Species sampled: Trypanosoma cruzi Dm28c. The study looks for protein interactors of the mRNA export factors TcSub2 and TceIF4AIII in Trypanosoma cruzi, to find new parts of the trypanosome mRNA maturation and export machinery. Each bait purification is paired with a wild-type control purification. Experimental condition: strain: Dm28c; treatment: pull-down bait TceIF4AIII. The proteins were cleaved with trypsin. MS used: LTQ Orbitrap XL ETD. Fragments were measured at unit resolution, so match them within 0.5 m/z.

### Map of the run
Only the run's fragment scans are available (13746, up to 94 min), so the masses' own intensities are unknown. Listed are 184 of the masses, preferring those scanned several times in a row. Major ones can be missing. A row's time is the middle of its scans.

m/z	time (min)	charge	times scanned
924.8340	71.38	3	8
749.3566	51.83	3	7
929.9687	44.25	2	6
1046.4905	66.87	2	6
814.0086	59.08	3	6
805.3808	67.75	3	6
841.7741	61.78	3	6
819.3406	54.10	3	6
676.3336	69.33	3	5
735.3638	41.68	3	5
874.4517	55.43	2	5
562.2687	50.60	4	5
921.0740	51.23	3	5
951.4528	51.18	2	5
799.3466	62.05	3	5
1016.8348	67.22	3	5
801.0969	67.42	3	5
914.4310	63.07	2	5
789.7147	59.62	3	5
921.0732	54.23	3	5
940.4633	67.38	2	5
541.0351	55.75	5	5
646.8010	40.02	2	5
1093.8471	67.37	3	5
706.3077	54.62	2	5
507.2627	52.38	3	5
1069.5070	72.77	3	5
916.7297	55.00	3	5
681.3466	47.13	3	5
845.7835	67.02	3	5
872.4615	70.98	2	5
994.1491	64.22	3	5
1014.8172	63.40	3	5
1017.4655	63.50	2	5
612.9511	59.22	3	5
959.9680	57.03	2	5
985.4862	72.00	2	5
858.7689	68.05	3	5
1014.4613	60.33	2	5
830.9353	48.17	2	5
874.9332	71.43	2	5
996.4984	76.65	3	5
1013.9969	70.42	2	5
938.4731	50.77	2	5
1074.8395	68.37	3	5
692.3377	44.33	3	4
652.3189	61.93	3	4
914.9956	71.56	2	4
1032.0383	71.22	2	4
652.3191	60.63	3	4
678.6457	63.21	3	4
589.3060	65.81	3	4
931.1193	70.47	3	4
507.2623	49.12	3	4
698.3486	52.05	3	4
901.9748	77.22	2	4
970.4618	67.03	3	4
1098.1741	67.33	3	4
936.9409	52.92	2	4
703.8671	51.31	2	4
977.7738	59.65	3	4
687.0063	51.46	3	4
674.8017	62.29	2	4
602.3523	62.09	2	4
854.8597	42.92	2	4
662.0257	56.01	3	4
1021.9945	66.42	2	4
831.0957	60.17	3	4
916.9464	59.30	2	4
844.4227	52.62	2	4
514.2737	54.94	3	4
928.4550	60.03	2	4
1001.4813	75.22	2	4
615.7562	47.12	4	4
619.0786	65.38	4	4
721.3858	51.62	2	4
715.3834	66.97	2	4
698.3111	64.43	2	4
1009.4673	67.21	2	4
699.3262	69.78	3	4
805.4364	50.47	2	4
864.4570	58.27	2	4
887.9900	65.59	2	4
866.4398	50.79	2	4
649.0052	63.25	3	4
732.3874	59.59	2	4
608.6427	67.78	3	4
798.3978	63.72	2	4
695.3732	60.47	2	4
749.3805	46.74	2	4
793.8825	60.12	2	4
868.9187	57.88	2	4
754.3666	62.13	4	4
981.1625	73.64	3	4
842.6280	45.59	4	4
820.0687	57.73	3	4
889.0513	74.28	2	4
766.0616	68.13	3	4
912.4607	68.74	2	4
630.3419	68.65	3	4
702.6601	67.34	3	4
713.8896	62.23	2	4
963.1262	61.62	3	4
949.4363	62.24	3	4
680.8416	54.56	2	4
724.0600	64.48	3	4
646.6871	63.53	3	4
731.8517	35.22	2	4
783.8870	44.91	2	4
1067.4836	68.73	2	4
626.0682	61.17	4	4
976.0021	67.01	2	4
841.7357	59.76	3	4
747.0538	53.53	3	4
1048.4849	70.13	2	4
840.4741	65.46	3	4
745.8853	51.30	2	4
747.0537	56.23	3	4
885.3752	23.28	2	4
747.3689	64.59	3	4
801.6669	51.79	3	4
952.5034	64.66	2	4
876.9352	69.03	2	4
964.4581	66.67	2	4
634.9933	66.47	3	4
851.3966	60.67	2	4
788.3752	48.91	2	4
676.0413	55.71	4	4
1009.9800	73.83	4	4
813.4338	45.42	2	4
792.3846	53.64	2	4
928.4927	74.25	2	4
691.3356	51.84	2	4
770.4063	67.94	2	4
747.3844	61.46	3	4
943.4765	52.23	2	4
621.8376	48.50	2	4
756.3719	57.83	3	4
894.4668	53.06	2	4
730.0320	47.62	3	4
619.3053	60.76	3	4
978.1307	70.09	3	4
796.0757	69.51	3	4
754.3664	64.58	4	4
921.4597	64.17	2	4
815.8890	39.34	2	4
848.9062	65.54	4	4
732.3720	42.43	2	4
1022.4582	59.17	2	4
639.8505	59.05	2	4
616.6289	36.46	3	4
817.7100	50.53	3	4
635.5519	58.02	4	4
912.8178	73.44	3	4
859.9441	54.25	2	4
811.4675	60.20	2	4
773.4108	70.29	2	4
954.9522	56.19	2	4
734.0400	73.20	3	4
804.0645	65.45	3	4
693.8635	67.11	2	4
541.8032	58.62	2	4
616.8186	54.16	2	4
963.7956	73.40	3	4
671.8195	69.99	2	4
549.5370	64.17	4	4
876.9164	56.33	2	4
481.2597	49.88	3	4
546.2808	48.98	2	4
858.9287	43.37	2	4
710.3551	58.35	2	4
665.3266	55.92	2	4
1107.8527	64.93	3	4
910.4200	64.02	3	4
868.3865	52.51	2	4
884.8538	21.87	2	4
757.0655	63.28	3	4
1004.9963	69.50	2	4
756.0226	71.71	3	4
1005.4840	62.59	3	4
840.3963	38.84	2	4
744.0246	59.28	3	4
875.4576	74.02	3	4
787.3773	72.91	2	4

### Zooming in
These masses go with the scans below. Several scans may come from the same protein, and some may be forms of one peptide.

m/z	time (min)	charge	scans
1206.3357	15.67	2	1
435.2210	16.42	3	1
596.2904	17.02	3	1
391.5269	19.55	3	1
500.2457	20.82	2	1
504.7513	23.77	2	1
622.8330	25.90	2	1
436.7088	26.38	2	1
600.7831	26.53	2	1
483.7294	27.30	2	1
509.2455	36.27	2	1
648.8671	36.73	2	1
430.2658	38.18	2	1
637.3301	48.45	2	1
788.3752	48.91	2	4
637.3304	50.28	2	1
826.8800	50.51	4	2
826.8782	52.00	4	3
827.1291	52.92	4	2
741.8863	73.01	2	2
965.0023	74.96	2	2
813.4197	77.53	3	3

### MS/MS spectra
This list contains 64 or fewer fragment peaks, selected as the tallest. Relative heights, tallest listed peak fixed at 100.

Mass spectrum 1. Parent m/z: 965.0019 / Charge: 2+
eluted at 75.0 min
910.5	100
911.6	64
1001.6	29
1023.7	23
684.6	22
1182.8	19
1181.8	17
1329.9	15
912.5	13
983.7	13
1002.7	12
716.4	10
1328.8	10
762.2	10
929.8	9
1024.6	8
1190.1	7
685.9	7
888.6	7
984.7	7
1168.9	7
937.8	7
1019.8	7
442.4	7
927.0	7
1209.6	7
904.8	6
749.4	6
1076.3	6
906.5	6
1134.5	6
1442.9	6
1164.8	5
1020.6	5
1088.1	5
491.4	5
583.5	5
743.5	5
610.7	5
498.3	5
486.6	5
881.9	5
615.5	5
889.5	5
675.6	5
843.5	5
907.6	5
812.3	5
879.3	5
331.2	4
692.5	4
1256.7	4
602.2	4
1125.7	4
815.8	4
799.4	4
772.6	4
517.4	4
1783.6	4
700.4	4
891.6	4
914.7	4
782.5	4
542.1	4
Proposed sequence: ASVDDLFGTLPEPLLGER
Certainty: 0.90
Annotation:
m/z 583.5: b6-H2O
m/z 684.6: y6
m/z 888.6: b9-H2O
m/z 889.5: b9-H2O iso1
m/z 906.5: b9
m/z 910.5: y8
m/z 911.6: y8 iso1
m/z 929.8: y17++
m/z 1001.6: b10-H2O
m/z 1002.7: b10-H2O iso1
m/z 1019.8: b10
m/z 1020.6: b10 iso1
m/z 1023.7: y9
m/z 1024.6: y9 iso1
m/z 1164.8: y11-NH3
m/z 1181.8: y11
m/z 1328.8: y12

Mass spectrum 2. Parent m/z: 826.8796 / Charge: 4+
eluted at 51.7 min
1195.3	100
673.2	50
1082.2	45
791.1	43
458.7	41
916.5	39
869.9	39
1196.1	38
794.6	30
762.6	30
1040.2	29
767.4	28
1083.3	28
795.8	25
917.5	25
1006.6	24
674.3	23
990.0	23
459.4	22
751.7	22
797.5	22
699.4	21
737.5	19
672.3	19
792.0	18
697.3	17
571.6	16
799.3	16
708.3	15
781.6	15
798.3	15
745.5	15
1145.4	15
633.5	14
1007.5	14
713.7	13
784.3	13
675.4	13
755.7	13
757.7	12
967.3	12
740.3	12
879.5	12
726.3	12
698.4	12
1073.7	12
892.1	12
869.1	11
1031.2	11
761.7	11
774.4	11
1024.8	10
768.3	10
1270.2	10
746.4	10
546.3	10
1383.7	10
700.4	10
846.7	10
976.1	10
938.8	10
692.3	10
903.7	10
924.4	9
Proposed sequence: NHVGYQPPLPESEVKEQDDPEPGESAGENR
Certainty: 0.90
Annotation:
m/z 458.7: y9++
m/z 546.3: y5
m/z 633.5: y6
m/z 699.4: b6
m/z 700.4: b6 iso1
m/z 762.6: y7
m/z 774.4: b14++
m/z 879.5: y16++
m/z 916.5: y9
m/z 917.5: y9 iso1
m/z 967.3: b17++
m/z 1006.6: b9
m/z 1007.5: b9 iso1
m/z 1024.8: b18++
m/z 1082.2: b19++
m/z 1195.3: b21++

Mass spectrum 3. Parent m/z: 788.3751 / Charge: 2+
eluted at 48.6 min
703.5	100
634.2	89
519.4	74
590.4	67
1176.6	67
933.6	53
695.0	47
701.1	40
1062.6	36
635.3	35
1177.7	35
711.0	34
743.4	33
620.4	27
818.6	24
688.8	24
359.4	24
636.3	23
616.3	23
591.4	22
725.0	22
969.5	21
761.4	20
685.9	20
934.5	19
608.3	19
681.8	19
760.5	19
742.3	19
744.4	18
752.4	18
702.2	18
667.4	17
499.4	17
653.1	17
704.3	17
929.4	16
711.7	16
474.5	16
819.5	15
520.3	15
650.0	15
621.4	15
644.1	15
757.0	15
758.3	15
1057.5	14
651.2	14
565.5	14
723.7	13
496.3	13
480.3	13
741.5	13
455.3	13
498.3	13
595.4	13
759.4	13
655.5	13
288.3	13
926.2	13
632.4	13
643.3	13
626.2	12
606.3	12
Proposed sequence: GITQNEDDLAC[Carbamidomethyl]ALR
Certainty: 0.99
Annotation:
m/z 288.3: y2
m/z 359.4: y3
m/z 496.3: b5-H2O
m/z 519.4: y4
m/z 520.3: y4 iso1
m/z 590.4: y5
m/z 591.4: y5 iso1
m/z 643.3: b6
m/z 653.1: y11++
m/z 703.5: y6
m/z 704.3: y6 iso1
m/z 818.6: y7
m/z 819.5: y7 iso1
m/z 933.6: y8
m/z 934.5: y8 iso1
m/z 969.5: b9-NH3
m/z 1062.6: y9
m/z 1176.6: y10
m/z 1177.7: y10 iso1

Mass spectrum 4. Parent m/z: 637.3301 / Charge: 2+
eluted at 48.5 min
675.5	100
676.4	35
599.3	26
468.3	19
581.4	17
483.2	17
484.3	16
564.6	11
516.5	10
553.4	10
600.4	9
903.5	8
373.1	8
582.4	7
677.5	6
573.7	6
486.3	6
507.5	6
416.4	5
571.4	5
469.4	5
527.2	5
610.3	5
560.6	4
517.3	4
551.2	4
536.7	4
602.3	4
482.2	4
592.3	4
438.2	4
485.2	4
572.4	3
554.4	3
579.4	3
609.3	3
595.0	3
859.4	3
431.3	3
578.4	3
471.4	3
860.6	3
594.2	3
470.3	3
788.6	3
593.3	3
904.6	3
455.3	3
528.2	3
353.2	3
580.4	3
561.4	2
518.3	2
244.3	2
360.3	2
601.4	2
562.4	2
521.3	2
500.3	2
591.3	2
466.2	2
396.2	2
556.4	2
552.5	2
Proposed sequence: ELQDIPFANAR
Certainty: 0.99
Annotation:
m/z 353.2: b3-H2O
m/z 360.3: y3
m/z 431.3: y4
m/z 468.3: b4-H2O
m/z 486.3: b4
m/z 516.5: y9++
m/z 578.4: y5
m/z 581.4: b5-H2O
m/z 599.3: b5
m/z 600.4: b5 iso1
m/z 675.5: y6
m/z 676.4: y6 iso1
m/z 788.6: y7
m/z 903.5: y8
m/z 904.6: y8 iso1

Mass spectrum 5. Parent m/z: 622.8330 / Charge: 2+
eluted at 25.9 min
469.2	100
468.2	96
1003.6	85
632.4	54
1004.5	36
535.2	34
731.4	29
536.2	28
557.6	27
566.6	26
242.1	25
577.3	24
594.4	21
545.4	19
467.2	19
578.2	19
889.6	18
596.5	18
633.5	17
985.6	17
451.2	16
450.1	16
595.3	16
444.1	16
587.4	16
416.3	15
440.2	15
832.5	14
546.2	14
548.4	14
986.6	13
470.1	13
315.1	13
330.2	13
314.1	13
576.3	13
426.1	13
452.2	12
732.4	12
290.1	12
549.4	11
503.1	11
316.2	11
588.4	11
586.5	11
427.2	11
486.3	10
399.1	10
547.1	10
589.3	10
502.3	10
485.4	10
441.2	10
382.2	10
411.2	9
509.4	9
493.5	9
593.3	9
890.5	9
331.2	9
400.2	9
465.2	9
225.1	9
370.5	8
Proposed sequence: IQNGTVSEAAVR
Certainty: 0.99
Annotation:
m/z 242.1: b2
m/z 416.3: y4
m/z 486.3: a5
m/z 502.3: y10++
m/z 545.4: y5
m/z 566.6: y11++
m/z 632.4: y6
m/z 633.5: y6 iso1
m/z 731.4: y7
m/z 732.4: y7 iso1
m/z 832.5: y8
m/z 889.6: y9
m/z 890.5: y9 iso1
m/z 985.6: y10-H2O
m/z 1003.6: y10
m/z 1004.5: y10 iso1

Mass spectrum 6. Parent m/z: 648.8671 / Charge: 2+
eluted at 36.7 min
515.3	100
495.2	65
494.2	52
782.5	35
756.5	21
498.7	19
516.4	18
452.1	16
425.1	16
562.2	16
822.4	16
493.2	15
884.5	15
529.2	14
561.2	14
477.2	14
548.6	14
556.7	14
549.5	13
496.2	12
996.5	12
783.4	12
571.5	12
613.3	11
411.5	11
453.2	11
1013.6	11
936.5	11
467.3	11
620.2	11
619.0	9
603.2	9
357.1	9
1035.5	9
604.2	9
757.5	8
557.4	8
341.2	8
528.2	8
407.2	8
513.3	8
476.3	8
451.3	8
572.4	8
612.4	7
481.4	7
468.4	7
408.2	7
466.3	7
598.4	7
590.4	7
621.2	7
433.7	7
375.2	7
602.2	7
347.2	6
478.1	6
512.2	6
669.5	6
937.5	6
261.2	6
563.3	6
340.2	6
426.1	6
Proposed sequence: ALVEQQLPATAR
Certainty: 0.99
Annotation:
m/z 347.2: y3
m/z 513.3: a5
m/z 515.3: y5
m/z 516.4: y5 iso1
m/z 613.3: y11++
m/z 669.5: b6
m/z 756.5: y7
m/z 757.5: y7 iso1
m/z 782.5: b7
m/z 783.4: b7 iso1
m/z 884.5: y8
m/z 996.5: y9-NH3
m/z 1013.6: y9

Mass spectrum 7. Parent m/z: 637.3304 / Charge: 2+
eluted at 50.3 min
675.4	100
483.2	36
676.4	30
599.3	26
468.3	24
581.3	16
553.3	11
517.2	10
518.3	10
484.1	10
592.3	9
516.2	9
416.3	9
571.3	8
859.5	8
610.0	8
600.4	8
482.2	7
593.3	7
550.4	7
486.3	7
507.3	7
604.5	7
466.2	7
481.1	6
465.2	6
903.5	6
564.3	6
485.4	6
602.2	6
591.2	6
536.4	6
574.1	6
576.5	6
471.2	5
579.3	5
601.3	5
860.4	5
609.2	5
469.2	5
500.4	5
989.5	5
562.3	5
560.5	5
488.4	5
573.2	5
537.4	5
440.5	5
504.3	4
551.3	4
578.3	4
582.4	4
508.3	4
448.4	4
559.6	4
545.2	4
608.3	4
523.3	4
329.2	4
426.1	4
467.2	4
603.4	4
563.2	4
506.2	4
The same precursor as scan 4, but 2 min later. Shared peaks include that scan's b4, b5, y5, y6, y8 and y9++.
Proposed sequence: ELQDIPFANAR
Certainty: 0.99
Annotation:
m/z 468.3: b4-H2O
m/z 486.3: b4
m/z 516.2: y9++
m/z 571.3: a5
m/z 578.3: y5
m/z 581.3: b5-H2O
m/z 599.3: b5
m/z 600.4: b5 iso1
m/z 675.4: y6
m/z 676.4: y6 iso1
m/z 903.5: y8

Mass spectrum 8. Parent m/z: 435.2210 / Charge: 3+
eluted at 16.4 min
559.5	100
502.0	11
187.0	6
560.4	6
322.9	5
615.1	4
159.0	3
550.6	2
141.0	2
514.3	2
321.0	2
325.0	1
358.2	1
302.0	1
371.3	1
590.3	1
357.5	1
Proposed sequence: GEDGKVQNDTIK
Certainty: 0.90
Annotation:
m/z 159.0: a2
m/z 187.0: b2
m/z 502.0: y9++
m/z 559.5: y10++

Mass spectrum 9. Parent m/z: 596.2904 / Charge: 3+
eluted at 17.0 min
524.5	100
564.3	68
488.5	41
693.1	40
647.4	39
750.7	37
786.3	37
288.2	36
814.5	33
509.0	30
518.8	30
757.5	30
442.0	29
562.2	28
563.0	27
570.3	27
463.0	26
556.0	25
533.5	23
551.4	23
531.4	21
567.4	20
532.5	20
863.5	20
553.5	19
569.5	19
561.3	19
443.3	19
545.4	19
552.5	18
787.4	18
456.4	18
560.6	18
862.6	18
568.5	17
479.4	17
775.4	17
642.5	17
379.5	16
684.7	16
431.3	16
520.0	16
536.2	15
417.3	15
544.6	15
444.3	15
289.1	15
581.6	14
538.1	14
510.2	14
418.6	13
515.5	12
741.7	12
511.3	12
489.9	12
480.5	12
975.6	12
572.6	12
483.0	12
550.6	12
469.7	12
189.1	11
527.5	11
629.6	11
Proposed sequence: TDGEKEKGQGPENEIR
Certainty: 0.99
Annotation:
m/z 189.1: a2
m/z 288.2: y2
m/z 417.3: y3
m/z 524.5: y14+++
m/z 531.4: y4 or b5
m/z 564.3: b11++ or y10++
m/z 642.5: y5-H2O or b6-H2O
m/z 693.1: y12++
m/z 750.7: b14++
m/z 757.5: y6 or y13++
m/z 786.3: y14++
m/z 814.5: y7

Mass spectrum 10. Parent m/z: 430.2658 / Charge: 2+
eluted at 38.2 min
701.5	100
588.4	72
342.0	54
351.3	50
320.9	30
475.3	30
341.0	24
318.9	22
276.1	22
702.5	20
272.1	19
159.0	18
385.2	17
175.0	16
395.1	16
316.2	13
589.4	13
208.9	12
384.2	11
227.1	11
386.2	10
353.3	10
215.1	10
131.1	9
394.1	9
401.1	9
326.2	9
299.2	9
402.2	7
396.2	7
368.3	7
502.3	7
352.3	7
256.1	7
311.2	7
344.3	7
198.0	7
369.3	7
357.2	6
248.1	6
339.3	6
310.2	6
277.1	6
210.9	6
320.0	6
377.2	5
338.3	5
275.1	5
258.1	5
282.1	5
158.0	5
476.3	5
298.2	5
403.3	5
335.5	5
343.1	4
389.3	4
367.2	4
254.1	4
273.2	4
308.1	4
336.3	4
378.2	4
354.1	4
Proposed sequence: SALINLTK
Certainty: 0.98
Annotation:
m/z 131.1: a2
m/z 159.0: b2
m/z 248.1: y2
m/z 254.1: b3-H2O
m/z 272.1: b3
m/z 344.3: y3-NH3
m/z 351.3: y6++
m/z 367.2: b4-H2O
m/z 385.2: b4
m/z 475.3: y4
m/z 476.3: y4 iso1
m/z 588.4: y5
m/z 589.4: y5 iso1
m/z 701.5: y6
m/z 702.5: y6 iso1

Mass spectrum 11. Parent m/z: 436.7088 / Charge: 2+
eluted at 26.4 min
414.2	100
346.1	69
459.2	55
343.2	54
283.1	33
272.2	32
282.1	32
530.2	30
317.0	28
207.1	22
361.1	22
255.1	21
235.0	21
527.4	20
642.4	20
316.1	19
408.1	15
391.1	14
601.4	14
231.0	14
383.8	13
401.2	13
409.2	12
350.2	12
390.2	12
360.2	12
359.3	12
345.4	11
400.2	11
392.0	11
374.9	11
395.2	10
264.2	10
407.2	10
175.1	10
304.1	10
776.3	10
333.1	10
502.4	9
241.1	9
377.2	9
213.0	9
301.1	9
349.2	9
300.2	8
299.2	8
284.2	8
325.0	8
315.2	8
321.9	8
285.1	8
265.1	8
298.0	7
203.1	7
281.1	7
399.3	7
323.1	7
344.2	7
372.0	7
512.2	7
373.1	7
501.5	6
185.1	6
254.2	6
Proposed sequence: DDDIAAPR
Certainty: 0.99
Annotation:
m/z 175.1: y1
m/z 203.1: a2
m/z 213.0: b2-H2O
m/z 231.0: b2
m/z 254.2: y2-H2O
m/z 264.2: y5++
m/z 272.2: y2
m/z 321.9: y6++
m/z 343.2: y3
m/z 346.1: b3
m/z 414.2: y4
m/z 459.2: b4
m/z 512.2: b5-H2O
m/z 527.4: y5
m/z 530.2: b5
m/z 601.4: b6
m/z 642.4: y6

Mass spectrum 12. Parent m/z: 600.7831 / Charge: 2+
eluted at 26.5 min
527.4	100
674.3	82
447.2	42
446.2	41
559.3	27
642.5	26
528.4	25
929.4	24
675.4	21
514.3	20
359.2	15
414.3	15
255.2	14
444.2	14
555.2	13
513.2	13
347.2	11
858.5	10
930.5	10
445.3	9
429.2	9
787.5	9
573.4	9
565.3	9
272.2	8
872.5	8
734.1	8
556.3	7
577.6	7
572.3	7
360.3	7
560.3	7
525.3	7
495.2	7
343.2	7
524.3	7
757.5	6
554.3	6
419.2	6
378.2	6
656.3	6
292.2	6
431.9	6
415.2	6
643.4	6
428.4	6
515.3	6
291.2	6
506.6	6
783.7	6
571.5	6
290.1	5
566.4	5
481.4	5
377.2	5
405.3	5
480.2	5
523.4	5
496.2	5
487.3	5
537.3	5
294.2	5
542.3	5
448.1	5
Against scan 11, this peptide measures about 328.15 Da heavier. The peaks in common include scan 11's y2, y3, y4, y5 and y6. Shifted by that mass: scan 11's b2 to 559.3 (b5 here), b3 to 674.3 (b6 here), b4 to 787.5 (b7 here), b5 to 858.5 (b8 here), b6 to 929.4 (b9 here).
Proposed sequence: S[Formyl]GRDDDIAAPR
Certainty: 0.50
Lower-ranked matches: [Formyl]-SGRDDDIAAPR (0.30)
The peaks do not settle the modification site.
Annotation, assuming the first:
m/z 255.2: y2-NH3
m/z 272.2: y2
m/z 343.2: y3
m/z 414.3: y4
m/z 415.2: y4 iso1
m/z 444.2: b4
m/z 527.4: y5
m/z 528.4: y5 iso1
m/z 542.3: b5-NH3
m/z 559.3: b5
m/z 560.3: b5 iso1
m/z 642.5: y6
m/z 643.4: y6 iso1
m/z 656.3: b6-H2O
m/z 674.3: b6
m/z 675.4: b6 iso1
m/z 757.5: y7
m/z 787.5: b7
m/z 858.5: b8
m/z 872.5: y8
m/z 929.4: b9
m/z 930.5: b9 iso1

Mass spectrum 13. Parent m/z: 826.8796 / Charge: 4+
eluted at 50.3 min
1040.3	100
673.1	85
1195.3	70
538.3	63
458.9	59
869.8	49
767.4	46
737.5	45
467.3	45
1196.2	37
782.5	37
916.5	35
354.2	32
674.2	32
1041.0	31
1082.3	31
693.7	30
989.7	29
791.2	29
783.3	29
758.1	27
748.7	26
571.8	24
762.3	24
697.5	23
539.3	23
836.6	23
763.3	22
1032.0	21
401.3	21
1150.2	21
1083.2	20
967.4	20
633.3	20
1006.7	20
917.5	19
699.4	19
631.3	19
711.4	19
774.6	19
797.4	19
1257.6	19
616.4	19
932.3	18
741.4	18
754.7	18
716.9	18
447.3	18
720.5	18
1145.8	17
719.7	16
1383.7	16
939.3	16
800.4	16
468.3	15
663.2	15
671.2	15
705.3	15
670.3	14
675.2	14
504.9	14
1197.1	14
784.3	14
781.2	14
Same precursor as scan 2. The peaks in common include scan 2's b14++, b17++, b19++, b21++, y6, y7, y9 and y9++.
Proposed sequence: NHVGYQPPLPESEVKEQDDPEPGESAGENR
Certainty: 0.90
Annotation:
m/z 447.3: b8++
m/z 458.9: y9++
m/z 571.8: y11++
m/z 633.3: y6
m/z 699.4: b6
m/z 762.3: y7
m/z 767.4: y21+++
m/z 774.6: b14++
m/z 869.8: y24+++
m/z 916.5: y9
m/z 917.5: y9 iso1
m/z 967.4: b17++
m/z 1006.7: b9
m/z 1082.3: b19++
m/z 1150.2: y21++
m/z 1195.3: b21++
m/z 1257.6: y12

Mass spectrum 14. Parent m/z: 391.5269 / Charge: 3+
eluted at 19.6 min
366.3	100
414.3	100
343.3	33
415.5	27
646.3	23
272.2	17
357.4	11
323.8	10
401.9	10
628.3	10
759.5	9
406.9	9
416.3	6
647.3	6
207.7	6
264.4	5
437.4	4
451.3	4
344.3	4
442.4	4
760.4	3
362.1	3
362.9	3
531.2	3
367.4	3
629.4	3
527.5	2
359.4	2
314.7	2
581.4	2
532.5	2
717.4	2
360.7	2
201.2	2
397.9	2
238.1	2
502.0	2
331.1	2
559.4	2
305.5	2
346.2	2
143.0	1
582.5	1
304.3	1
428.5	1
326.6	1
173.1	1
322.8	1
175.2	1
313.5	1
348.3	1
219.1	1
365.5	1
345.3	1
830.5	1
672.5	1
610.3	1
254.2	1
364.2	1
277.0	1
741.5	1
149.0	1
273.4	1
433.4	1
Against scan 11, the neutral mass is about 300.16 Da heavier. Shared peaks include that scan's y2, y3, y4, y5 and y5++. Shifted by that mass: scan 11's b2 to 531.2 (b5 here), b3 to 646.3 (b6 here), b4 to 759.5 (b7 here).
Proposed sequence: SGRDDDIAAPR
Certainty: 0.99
Annotation:
m/z 207.7: y4++
m/z 264.4: y5++
m/z 272.2: y2
m/z 314.7: b6-H2O++
m/z 323.8: b6++
m/z 343.3: y3
m/z 406.9: b8-H2O++
m/z 414.3: y4
m/z 442.4: b9-H2O++
m/z 451.3: b9++
m/z 527.5: y5
m/z 531.2: b5
m/z 628.3: b6-H2O
m/z 629.4: b6-H2O iso1
m/z 646.3: b6
m/z 647.3: b6 iso1
m/z 759.5: b7
m/z 760.4: b7 iso1

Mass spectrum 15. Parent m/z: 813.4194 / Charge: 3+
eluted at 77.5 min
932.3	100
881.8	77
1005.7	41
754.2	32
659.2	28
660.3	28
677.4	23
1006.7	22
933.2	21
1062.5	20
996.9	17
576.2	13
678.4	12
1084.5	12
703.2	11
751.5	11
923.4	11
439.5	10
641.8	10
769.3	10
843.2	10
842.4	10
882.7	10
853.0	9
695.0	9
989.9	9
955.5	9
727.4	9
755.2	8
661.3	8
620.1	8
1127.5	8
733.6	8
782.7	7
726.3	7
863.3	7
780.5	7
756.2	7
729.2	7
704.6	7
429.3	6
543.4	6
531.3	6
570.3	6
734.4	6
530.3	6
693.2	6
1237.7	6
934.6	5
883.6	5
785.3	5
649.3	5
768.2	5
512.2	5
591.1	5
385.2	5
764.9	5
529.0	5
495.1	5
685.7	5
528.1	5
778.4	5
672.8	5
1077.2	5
Proposed sequence: TAISTPTPTNTTAPAAPMPNMPKK
Certainty: 0.55
Annotation:
m/z 677.4: y13++
m/z 751.5: b8-H2O
m/z 769.3: b8
m/z 842.4: a9
m/z 934.6: y18++
m/z 1077.2: y21++
m/z 1084.5: y10

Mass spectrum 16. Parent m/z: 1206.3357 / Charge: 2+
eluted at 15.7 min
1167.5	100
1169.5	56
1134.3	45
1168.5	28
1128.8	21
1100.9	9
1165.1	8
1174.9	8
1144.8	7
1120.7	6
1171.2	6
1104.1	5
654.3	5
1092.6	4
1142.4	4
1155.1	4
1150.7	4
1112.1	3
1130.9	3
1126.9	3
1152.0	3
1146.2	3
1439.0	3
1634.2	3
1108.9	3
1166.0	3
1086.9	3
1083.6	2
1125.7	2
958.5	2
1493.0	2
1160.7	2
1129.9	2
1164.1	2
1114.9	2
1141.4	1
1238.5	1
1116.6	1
Proposed sequence: none found

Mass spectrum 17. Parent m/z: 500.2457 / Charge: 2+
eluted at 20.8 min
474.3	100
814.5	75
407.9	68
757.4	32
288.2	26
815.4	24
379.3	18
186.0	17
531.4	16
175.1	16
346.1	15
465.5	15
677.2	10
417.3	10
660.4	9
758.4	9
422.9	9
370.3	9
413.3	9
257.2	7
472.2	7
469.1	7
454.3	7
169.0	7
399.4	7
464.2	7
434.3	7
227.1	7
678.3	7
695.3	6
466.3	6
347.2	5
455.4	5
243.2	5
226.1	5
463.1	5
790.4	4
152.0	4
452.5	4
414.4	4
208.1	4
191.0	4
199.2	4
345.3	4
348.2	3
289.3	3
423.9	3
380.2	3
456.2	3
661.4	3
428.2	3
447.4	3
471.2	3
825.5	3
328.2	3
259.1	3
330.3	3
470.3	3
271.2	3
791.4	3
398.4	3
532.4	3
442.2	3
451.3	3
Against scan 9, this peptide measures about 787.37 Da lighter. The peaks in common include scan 9's y2, y3 and y7.
Proposed sequence: GQGPENEIR
Certainty: 0.99
Annotation:
m/z 169.0: b2-NH3
m/z 175.1: y1
m/z 186.0: b2
m/z 226.1: b3-NH3
m/z 243.2: b3
m/z 271.2: y2-NH3
m/z 288.2: y2
m/z 370.3: y6-H2O++
m/z 379.3: y6++
m/z 407.9: y7++
m/z 417.3: y3
m/z 451.3: b5-H2O
m/z 531.4: y4
m/z 532.4: y4 iso1
m/z 660.4: y5
m/z 661.4: y5 iso1
m/z 695.3: b7-NH3
m/z 757.4: y6
m/z 758.4: y6 iso1
m/z 814.5: y7
m/z 815.4: y7 iso1
m/z 825.5: b8

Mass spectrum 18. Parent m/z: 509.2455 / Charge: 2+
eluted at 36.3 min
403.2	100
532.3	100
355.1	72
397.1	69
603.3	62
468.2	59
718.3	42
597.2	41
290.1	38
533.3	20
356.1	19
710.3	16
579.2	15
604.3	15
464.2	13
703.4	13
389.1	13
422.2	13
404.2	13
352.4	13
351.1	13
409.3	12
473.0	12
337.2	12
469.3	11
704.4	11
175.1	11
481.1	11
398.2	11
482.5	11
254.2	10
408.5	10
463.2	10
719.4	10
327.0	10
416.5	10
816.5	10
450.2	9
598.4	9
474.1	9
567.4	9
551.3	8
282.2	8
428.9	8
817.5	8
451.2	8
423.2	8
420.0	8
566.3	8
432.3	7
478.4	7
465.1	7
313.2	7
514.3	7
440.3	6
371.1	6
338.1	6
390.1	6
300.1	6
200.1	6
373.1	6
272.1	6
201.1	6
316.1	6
Proposed sequence: EGLDAELDR
Certainty: 0.99
Annotation:
m/z 175.1: y1
m/z 282.2: b3-H2O
m/z 290.1: y2
m/z 300.1: b3
m/z 397.1: b4-H2O
m/z 398.2: b4-H2O iso1
m/z 403.2: y3
m/z 404.2: y3 iso1
m/z 416.5: y7++
m/z 468.2: b5-H2O
m/z 469.3: b5-H2O iso1
m/z 514.3: y4-H2O
m/z 532.3: y4
m/z 533.3: y4 iso1
m/z 597.2: b6-H2O
m/z 598.4: b6-H2O iso1
m/z 603.3: y5
m/z 604.3: y5 iso1
m/z 710.3: b7-H2O
m/z 718.3: y6
m/z 719.4: y6 iso1

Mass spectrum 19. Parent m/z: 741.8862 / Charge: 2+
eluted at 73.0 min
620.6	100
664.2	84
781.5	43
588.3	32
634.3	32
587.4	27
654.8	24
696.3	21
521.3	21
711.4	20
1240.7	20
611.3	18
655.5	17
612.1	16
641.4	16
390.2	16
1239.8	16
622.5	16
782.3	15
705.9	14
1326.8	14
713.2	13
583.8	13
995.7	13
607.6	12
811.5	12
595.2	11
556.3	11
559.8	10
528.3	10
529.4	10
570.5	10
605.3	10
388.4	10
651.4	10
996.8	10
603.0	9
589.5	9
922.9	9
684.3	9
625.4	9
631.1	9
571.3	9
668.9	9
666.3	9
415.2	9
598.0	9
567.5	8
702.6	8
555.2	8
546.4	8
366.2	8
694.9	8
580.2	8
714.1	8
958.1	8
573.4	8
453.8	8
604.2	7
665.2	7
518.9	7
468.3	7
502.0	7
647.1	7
Proposed sequence: GVSPFTLFLMDQK
Certainty: 0.99
Annotation:
m/z 390.2: y3
m/z 521.3: y4
m/z 620.6: y10++
m/z 634.3: y5
m/z 664.2: y11++
m/z 702.6: b7
m/z 781.5: y6
m/z 782.3: y6 iso1
m/z 995.7: y8
m/z 996.8: y8 iso1
m/z 1239.8: y10
m/z 1326.8: y11

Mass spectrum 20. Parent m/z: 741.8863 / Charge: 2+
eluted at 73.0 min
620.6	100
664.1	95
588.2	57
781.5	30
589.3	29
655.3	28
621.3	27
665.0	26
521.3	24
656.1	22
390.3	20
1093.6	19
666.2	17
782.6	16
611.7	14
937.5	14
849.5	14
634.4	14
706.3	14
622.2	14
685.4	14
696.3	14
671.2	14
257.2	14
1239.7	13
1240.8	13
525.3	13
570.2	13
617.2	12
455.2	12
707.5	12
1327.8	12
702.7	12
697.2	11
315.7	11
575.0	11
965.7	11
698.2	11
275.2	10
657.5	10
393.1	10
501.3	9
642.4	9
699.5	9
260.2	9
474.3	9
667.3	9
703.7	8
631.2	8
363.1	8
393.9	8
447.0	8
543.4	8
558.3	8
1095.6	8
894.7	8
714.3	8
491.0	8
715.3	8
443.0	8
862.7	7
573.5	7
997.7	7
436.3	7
The same precursor as scan 19 and at about the same time. Shared peaks include that scan's y3, y4, y5, y6, y10, y10++ and y11++.
Proposed sequence: GVSPFTLFLMDQK
Certainty: 0.99
Annotation:
m/z 257.2: y2-H2O
m/z 275.2: y2
m/z 390.3: y3
m/z 521.3: y4
m/z 620.6: y10++
m/z 634.4: y5
m/z 664.1: y11++
m/z 781.5: y6
m/z 782.6: y6 iso1
m/z 849.5: b8
m/z 894.7: y7
m/z 1093.6: b10
m/z 1239.7: y10

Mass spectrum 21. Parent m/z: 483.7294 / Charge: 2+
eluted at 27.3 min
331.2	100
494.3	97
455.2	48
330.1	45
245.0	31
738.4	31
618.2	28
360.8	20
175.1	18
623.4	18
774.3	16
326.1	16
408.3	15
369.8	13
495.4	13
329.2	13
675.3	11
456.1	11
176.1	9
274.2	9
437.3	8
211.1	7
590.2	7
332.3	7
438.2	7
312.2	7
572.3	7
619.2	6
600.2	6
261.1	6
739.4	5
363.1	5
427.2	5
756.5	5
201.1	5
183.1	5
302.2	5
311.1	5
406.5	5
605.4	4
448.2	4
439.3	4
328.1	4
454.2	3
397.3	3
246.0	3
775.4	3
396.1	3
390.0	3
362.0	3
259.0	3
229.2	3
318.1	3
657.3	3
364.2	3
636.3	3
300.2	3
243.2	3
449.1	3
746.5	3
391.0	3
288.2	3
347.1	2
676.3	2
Proposed sequence: EVDEYGVR
Certainty: 0.99
Annotation:
m/z 175.1: y1
m/z 201.1: a2
m/z 211.1: b2-H2O
m/z 229.2: b2
m/z 274.2: y2
m/z 326.1: b3-H2O
m/z 331.2: y3
m/z 360.8: y6-H2O++
m/z 369.8: y6++
m/z 455.2: b4-H2O
m/z 456.1: b4-H2O iso1
m/z 494.3: y4
m/z 495.4: y4 iso1
m/z 618.2: b5-H2O
m/z 619.2: b5-H2O iso1
m/z 623.4: y5
m/z 636.3: b5
m/z 675.3: b6-H2O
m/z 676.3: b6-H2O iso1
m/z 738.4: y6
m/z 739.4: y6 iso1
m/z 774.3: b7-H2O
m/z 775.4: b7-H2O iso1

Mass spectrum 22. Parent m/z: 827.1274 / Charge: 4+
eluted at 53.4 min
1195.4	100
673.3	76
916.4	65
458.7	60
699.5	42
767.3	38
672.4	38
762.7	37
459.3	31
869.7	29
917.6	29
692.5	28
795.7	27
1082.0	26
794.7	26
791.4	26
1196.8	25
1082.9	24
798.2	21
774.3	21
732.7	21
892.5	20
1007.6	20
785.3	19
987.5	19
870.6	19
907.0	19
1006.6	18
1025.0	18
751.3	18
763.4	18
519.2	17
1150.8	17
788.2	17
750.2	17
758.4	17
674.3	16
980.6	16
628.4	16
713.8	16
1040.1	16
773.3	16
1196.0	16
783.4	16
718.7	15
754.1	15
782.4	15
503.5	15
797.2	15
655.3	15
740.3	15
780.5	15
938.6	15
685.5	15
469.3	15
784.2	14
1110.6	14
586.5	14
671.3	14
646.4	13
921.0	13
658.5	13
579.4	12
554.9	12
Proposed sequence: NHVGYQPPLPESEVKEQ[Deamidated]DDPEPGESAGENR
Certainty: 0.35
Lower-ranked matches: NHVGYQPPLPESEVKEQDDPEPGESAGENR via the M+1 peak (0.15)
A deamidated peptide is hard to tell from a heavier isotope of the unmodified one.
Annotation, assuming the first:
m/z 699.5: b6
m/z 762.7: y7
m/z 916.4: y9
m/z 917.6: y9 iso1
m/z 1006.6: b9
m/z 1025.0: b18++
m/z 1150.8: y21++
m/z 1195.4: b21++

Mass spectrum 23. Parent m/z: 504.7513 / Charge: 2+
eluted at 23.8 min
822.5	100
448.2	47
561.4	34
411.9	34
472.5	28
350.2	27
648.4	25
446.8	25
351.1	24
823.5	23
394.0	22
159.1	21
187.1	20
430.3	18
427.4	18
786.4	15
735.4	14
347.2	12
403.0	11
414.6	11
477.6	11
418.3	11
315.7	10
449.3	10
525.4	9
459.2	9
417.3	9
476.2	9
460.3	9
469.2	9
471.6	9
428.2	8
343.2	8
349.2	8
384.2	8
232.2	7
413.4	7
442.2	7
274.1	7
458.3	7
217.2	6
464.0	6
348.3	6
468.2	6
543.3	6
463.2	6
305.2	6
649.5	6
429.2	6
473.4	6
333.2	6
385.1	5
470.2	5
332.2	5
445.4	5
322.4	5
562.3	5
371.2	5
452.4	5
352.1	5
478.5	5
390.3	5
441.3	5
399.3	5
Proposed sequence: SVSSSITDGR
Certainty: 0.99
Annotation:
m/z 187.1: b2
m/z 232.2: y2
m/z 274.1: b3
m/z 333.2: a4
m/z 343.2: b4-H2O
m/z 347.2: y3
m/z 411.9: y8++
m/z 430.3: b5-H2O or y4-H2O
m/z 448.2: y4 or b5
m/z 561.4: y5
m/z 562.3: y5 iso1
m/z 648.4: y6
m/z 649.5: y6 iso1
m/z 735.4: y7
m/z 822.5: y8
m/z 823.5: y8 iso1

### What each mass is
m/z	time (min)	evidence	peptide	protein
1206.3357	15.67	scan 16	unassigned	-
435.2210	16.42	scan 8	GEDGKVQNDTIK	DNA/RNA-binding protein Alba-like domain-containing protein (A0A2V2VUY5)
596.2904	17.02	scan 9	TDGEKEKGQGPENEIR	DNA/RNA-binding protein Alba-like domain-containing protein (A0A2V2VUY5)
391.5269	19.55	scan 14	SGRDDDIAAPR	Chromatin target of PRMT1 protein C-terminal domain-containing protein (A0A2V2WIQ6)
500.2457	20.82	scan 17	GQGPENEIR	DNA/RNA-binding protein Alba-like domain-containing protein (A0A2V2VUY5)
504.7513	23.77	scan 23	SVSSSITDGR	Glycosomal membrane protein (V5BEE7)
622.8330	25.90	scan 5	IQNGTVSEAAVR	Fructose-bisphosphate aldolase (A0A2V2VNN9)
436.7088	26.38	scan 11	DDDIAAPR	Chromatin target of PRMT1 protein C-terminal domain-containing protein (A0A2V2WIQ6)
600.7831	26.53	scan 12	S[Formyl]GRDDDIAAPR (site uncertain)	Chromatin target of PRMT1 protein C-terminal domain-containing protein (A0A2V2WIQ6)
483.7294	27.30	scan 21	EVDEYGVR	Putative D-isomer specific 2-hydroxyacid dehydrogenase-protein (A0A2V2VI36)
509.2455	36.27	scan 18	EGLDAELDR	Chromatin target of PRMT1 protein C-terminal domain-containing protein (A0A2V2WIQ6)
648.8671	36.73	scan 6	ALVEQQLPATAR	Cell division control protein (V5AQX1)
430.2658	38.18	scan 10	SALINLTK	Glycosomal membrane protein (V5BEE7)
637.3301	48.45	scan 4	ELQDIPFANAR	Putative D-isomer specific 2-hydroxyacid dehydrogenase-protein (A0A2V2VI36)
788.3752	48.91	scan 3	GITQNEDDLAC[Carbamidomethyl]ALR	Putative D-isomer specific 2-hydroxyacid dehydrogenase-protein (A0A2V2VI36)
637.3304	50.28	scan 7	ELQDIPFANAR	Putative D-isomer specific 2-hydroxyacid dehydrogenase-protein (A0A2V2VI36)
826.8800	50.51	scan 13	NHVGYQPPLPESEVKEQDDPEPGESAGENR	DNA/RNA-binding protein Alba-like domain-containing protein (A0A2V2VUY5)
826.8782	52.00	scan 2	NHVGYQPPLPESEVKEQDDPEPGESAGENR	DNA/RNA-binding protein Alba-like domain-containing protein (A0A2V2VUY5)
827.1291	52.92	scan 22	NHVGYQPPLPESEVKEQ[Deamidated]DDPEPGESAGENR (only a guess)	DNA/RNA-binding protein Alba-like domain-containing protein (A0A2V2VUY5), if the peptide is right
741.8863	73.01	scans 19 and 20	GVSPFTLFLMDQK	Kinetoplast-associated protein (V5BT80)
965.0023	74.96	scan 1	ASVDDLFGTLPEPLLGER	Cell division control protein (V5AQX1)
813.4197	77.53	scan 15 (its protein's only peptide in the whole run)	TAISTPTPTNTTAPAAPMPNMPKK (uncertain)	Serine/threonine-protein kinase PLK (V5BRZ6), if the peptide is right (rests on one peptide)

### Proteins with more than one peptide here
- Scans 1 and 6: 2 peptides of Cell division control protein (TCDM_09073, V5AQX1). These scans cover residues 381-398 and 524-535 of its 723 residues.
- Scans 2, 8, 9, 13 and 17: 4 peptides of DNA/RNA-binding protein Alba-like domain-containing protein (C4B63_7g210, A0A2V2VUY5). These scans cover residues 16-31, 51-62 and 133-162 of its 226 residues. Scan 22 may belong here too.
- Scans 3, 4, 7 and 21: 3 peptides of Putative D-isomer specific 2-hydroxyacid dehydrogenase-protein (C4B63_20g1, A0A2V2VI36). These scans cover residues 101-111, 192-199 and 251-264 of its 340 residues.
- Scans 10 and 23: 2 peptides of Glycosomal membrane protein (TCDM_14211, V5BEE7). These scans cover residues 46-55 and 165-172 of its 218 residues.
- Scans 11, 12, 14 and 18: 3 peptides of Chromatin target of PRMT1 protein C-terminal domain-containing protein (C3747_113g95, A0A2V2WIQ6). These scans cover residues 34-44 and 197-205 of its 210 residues.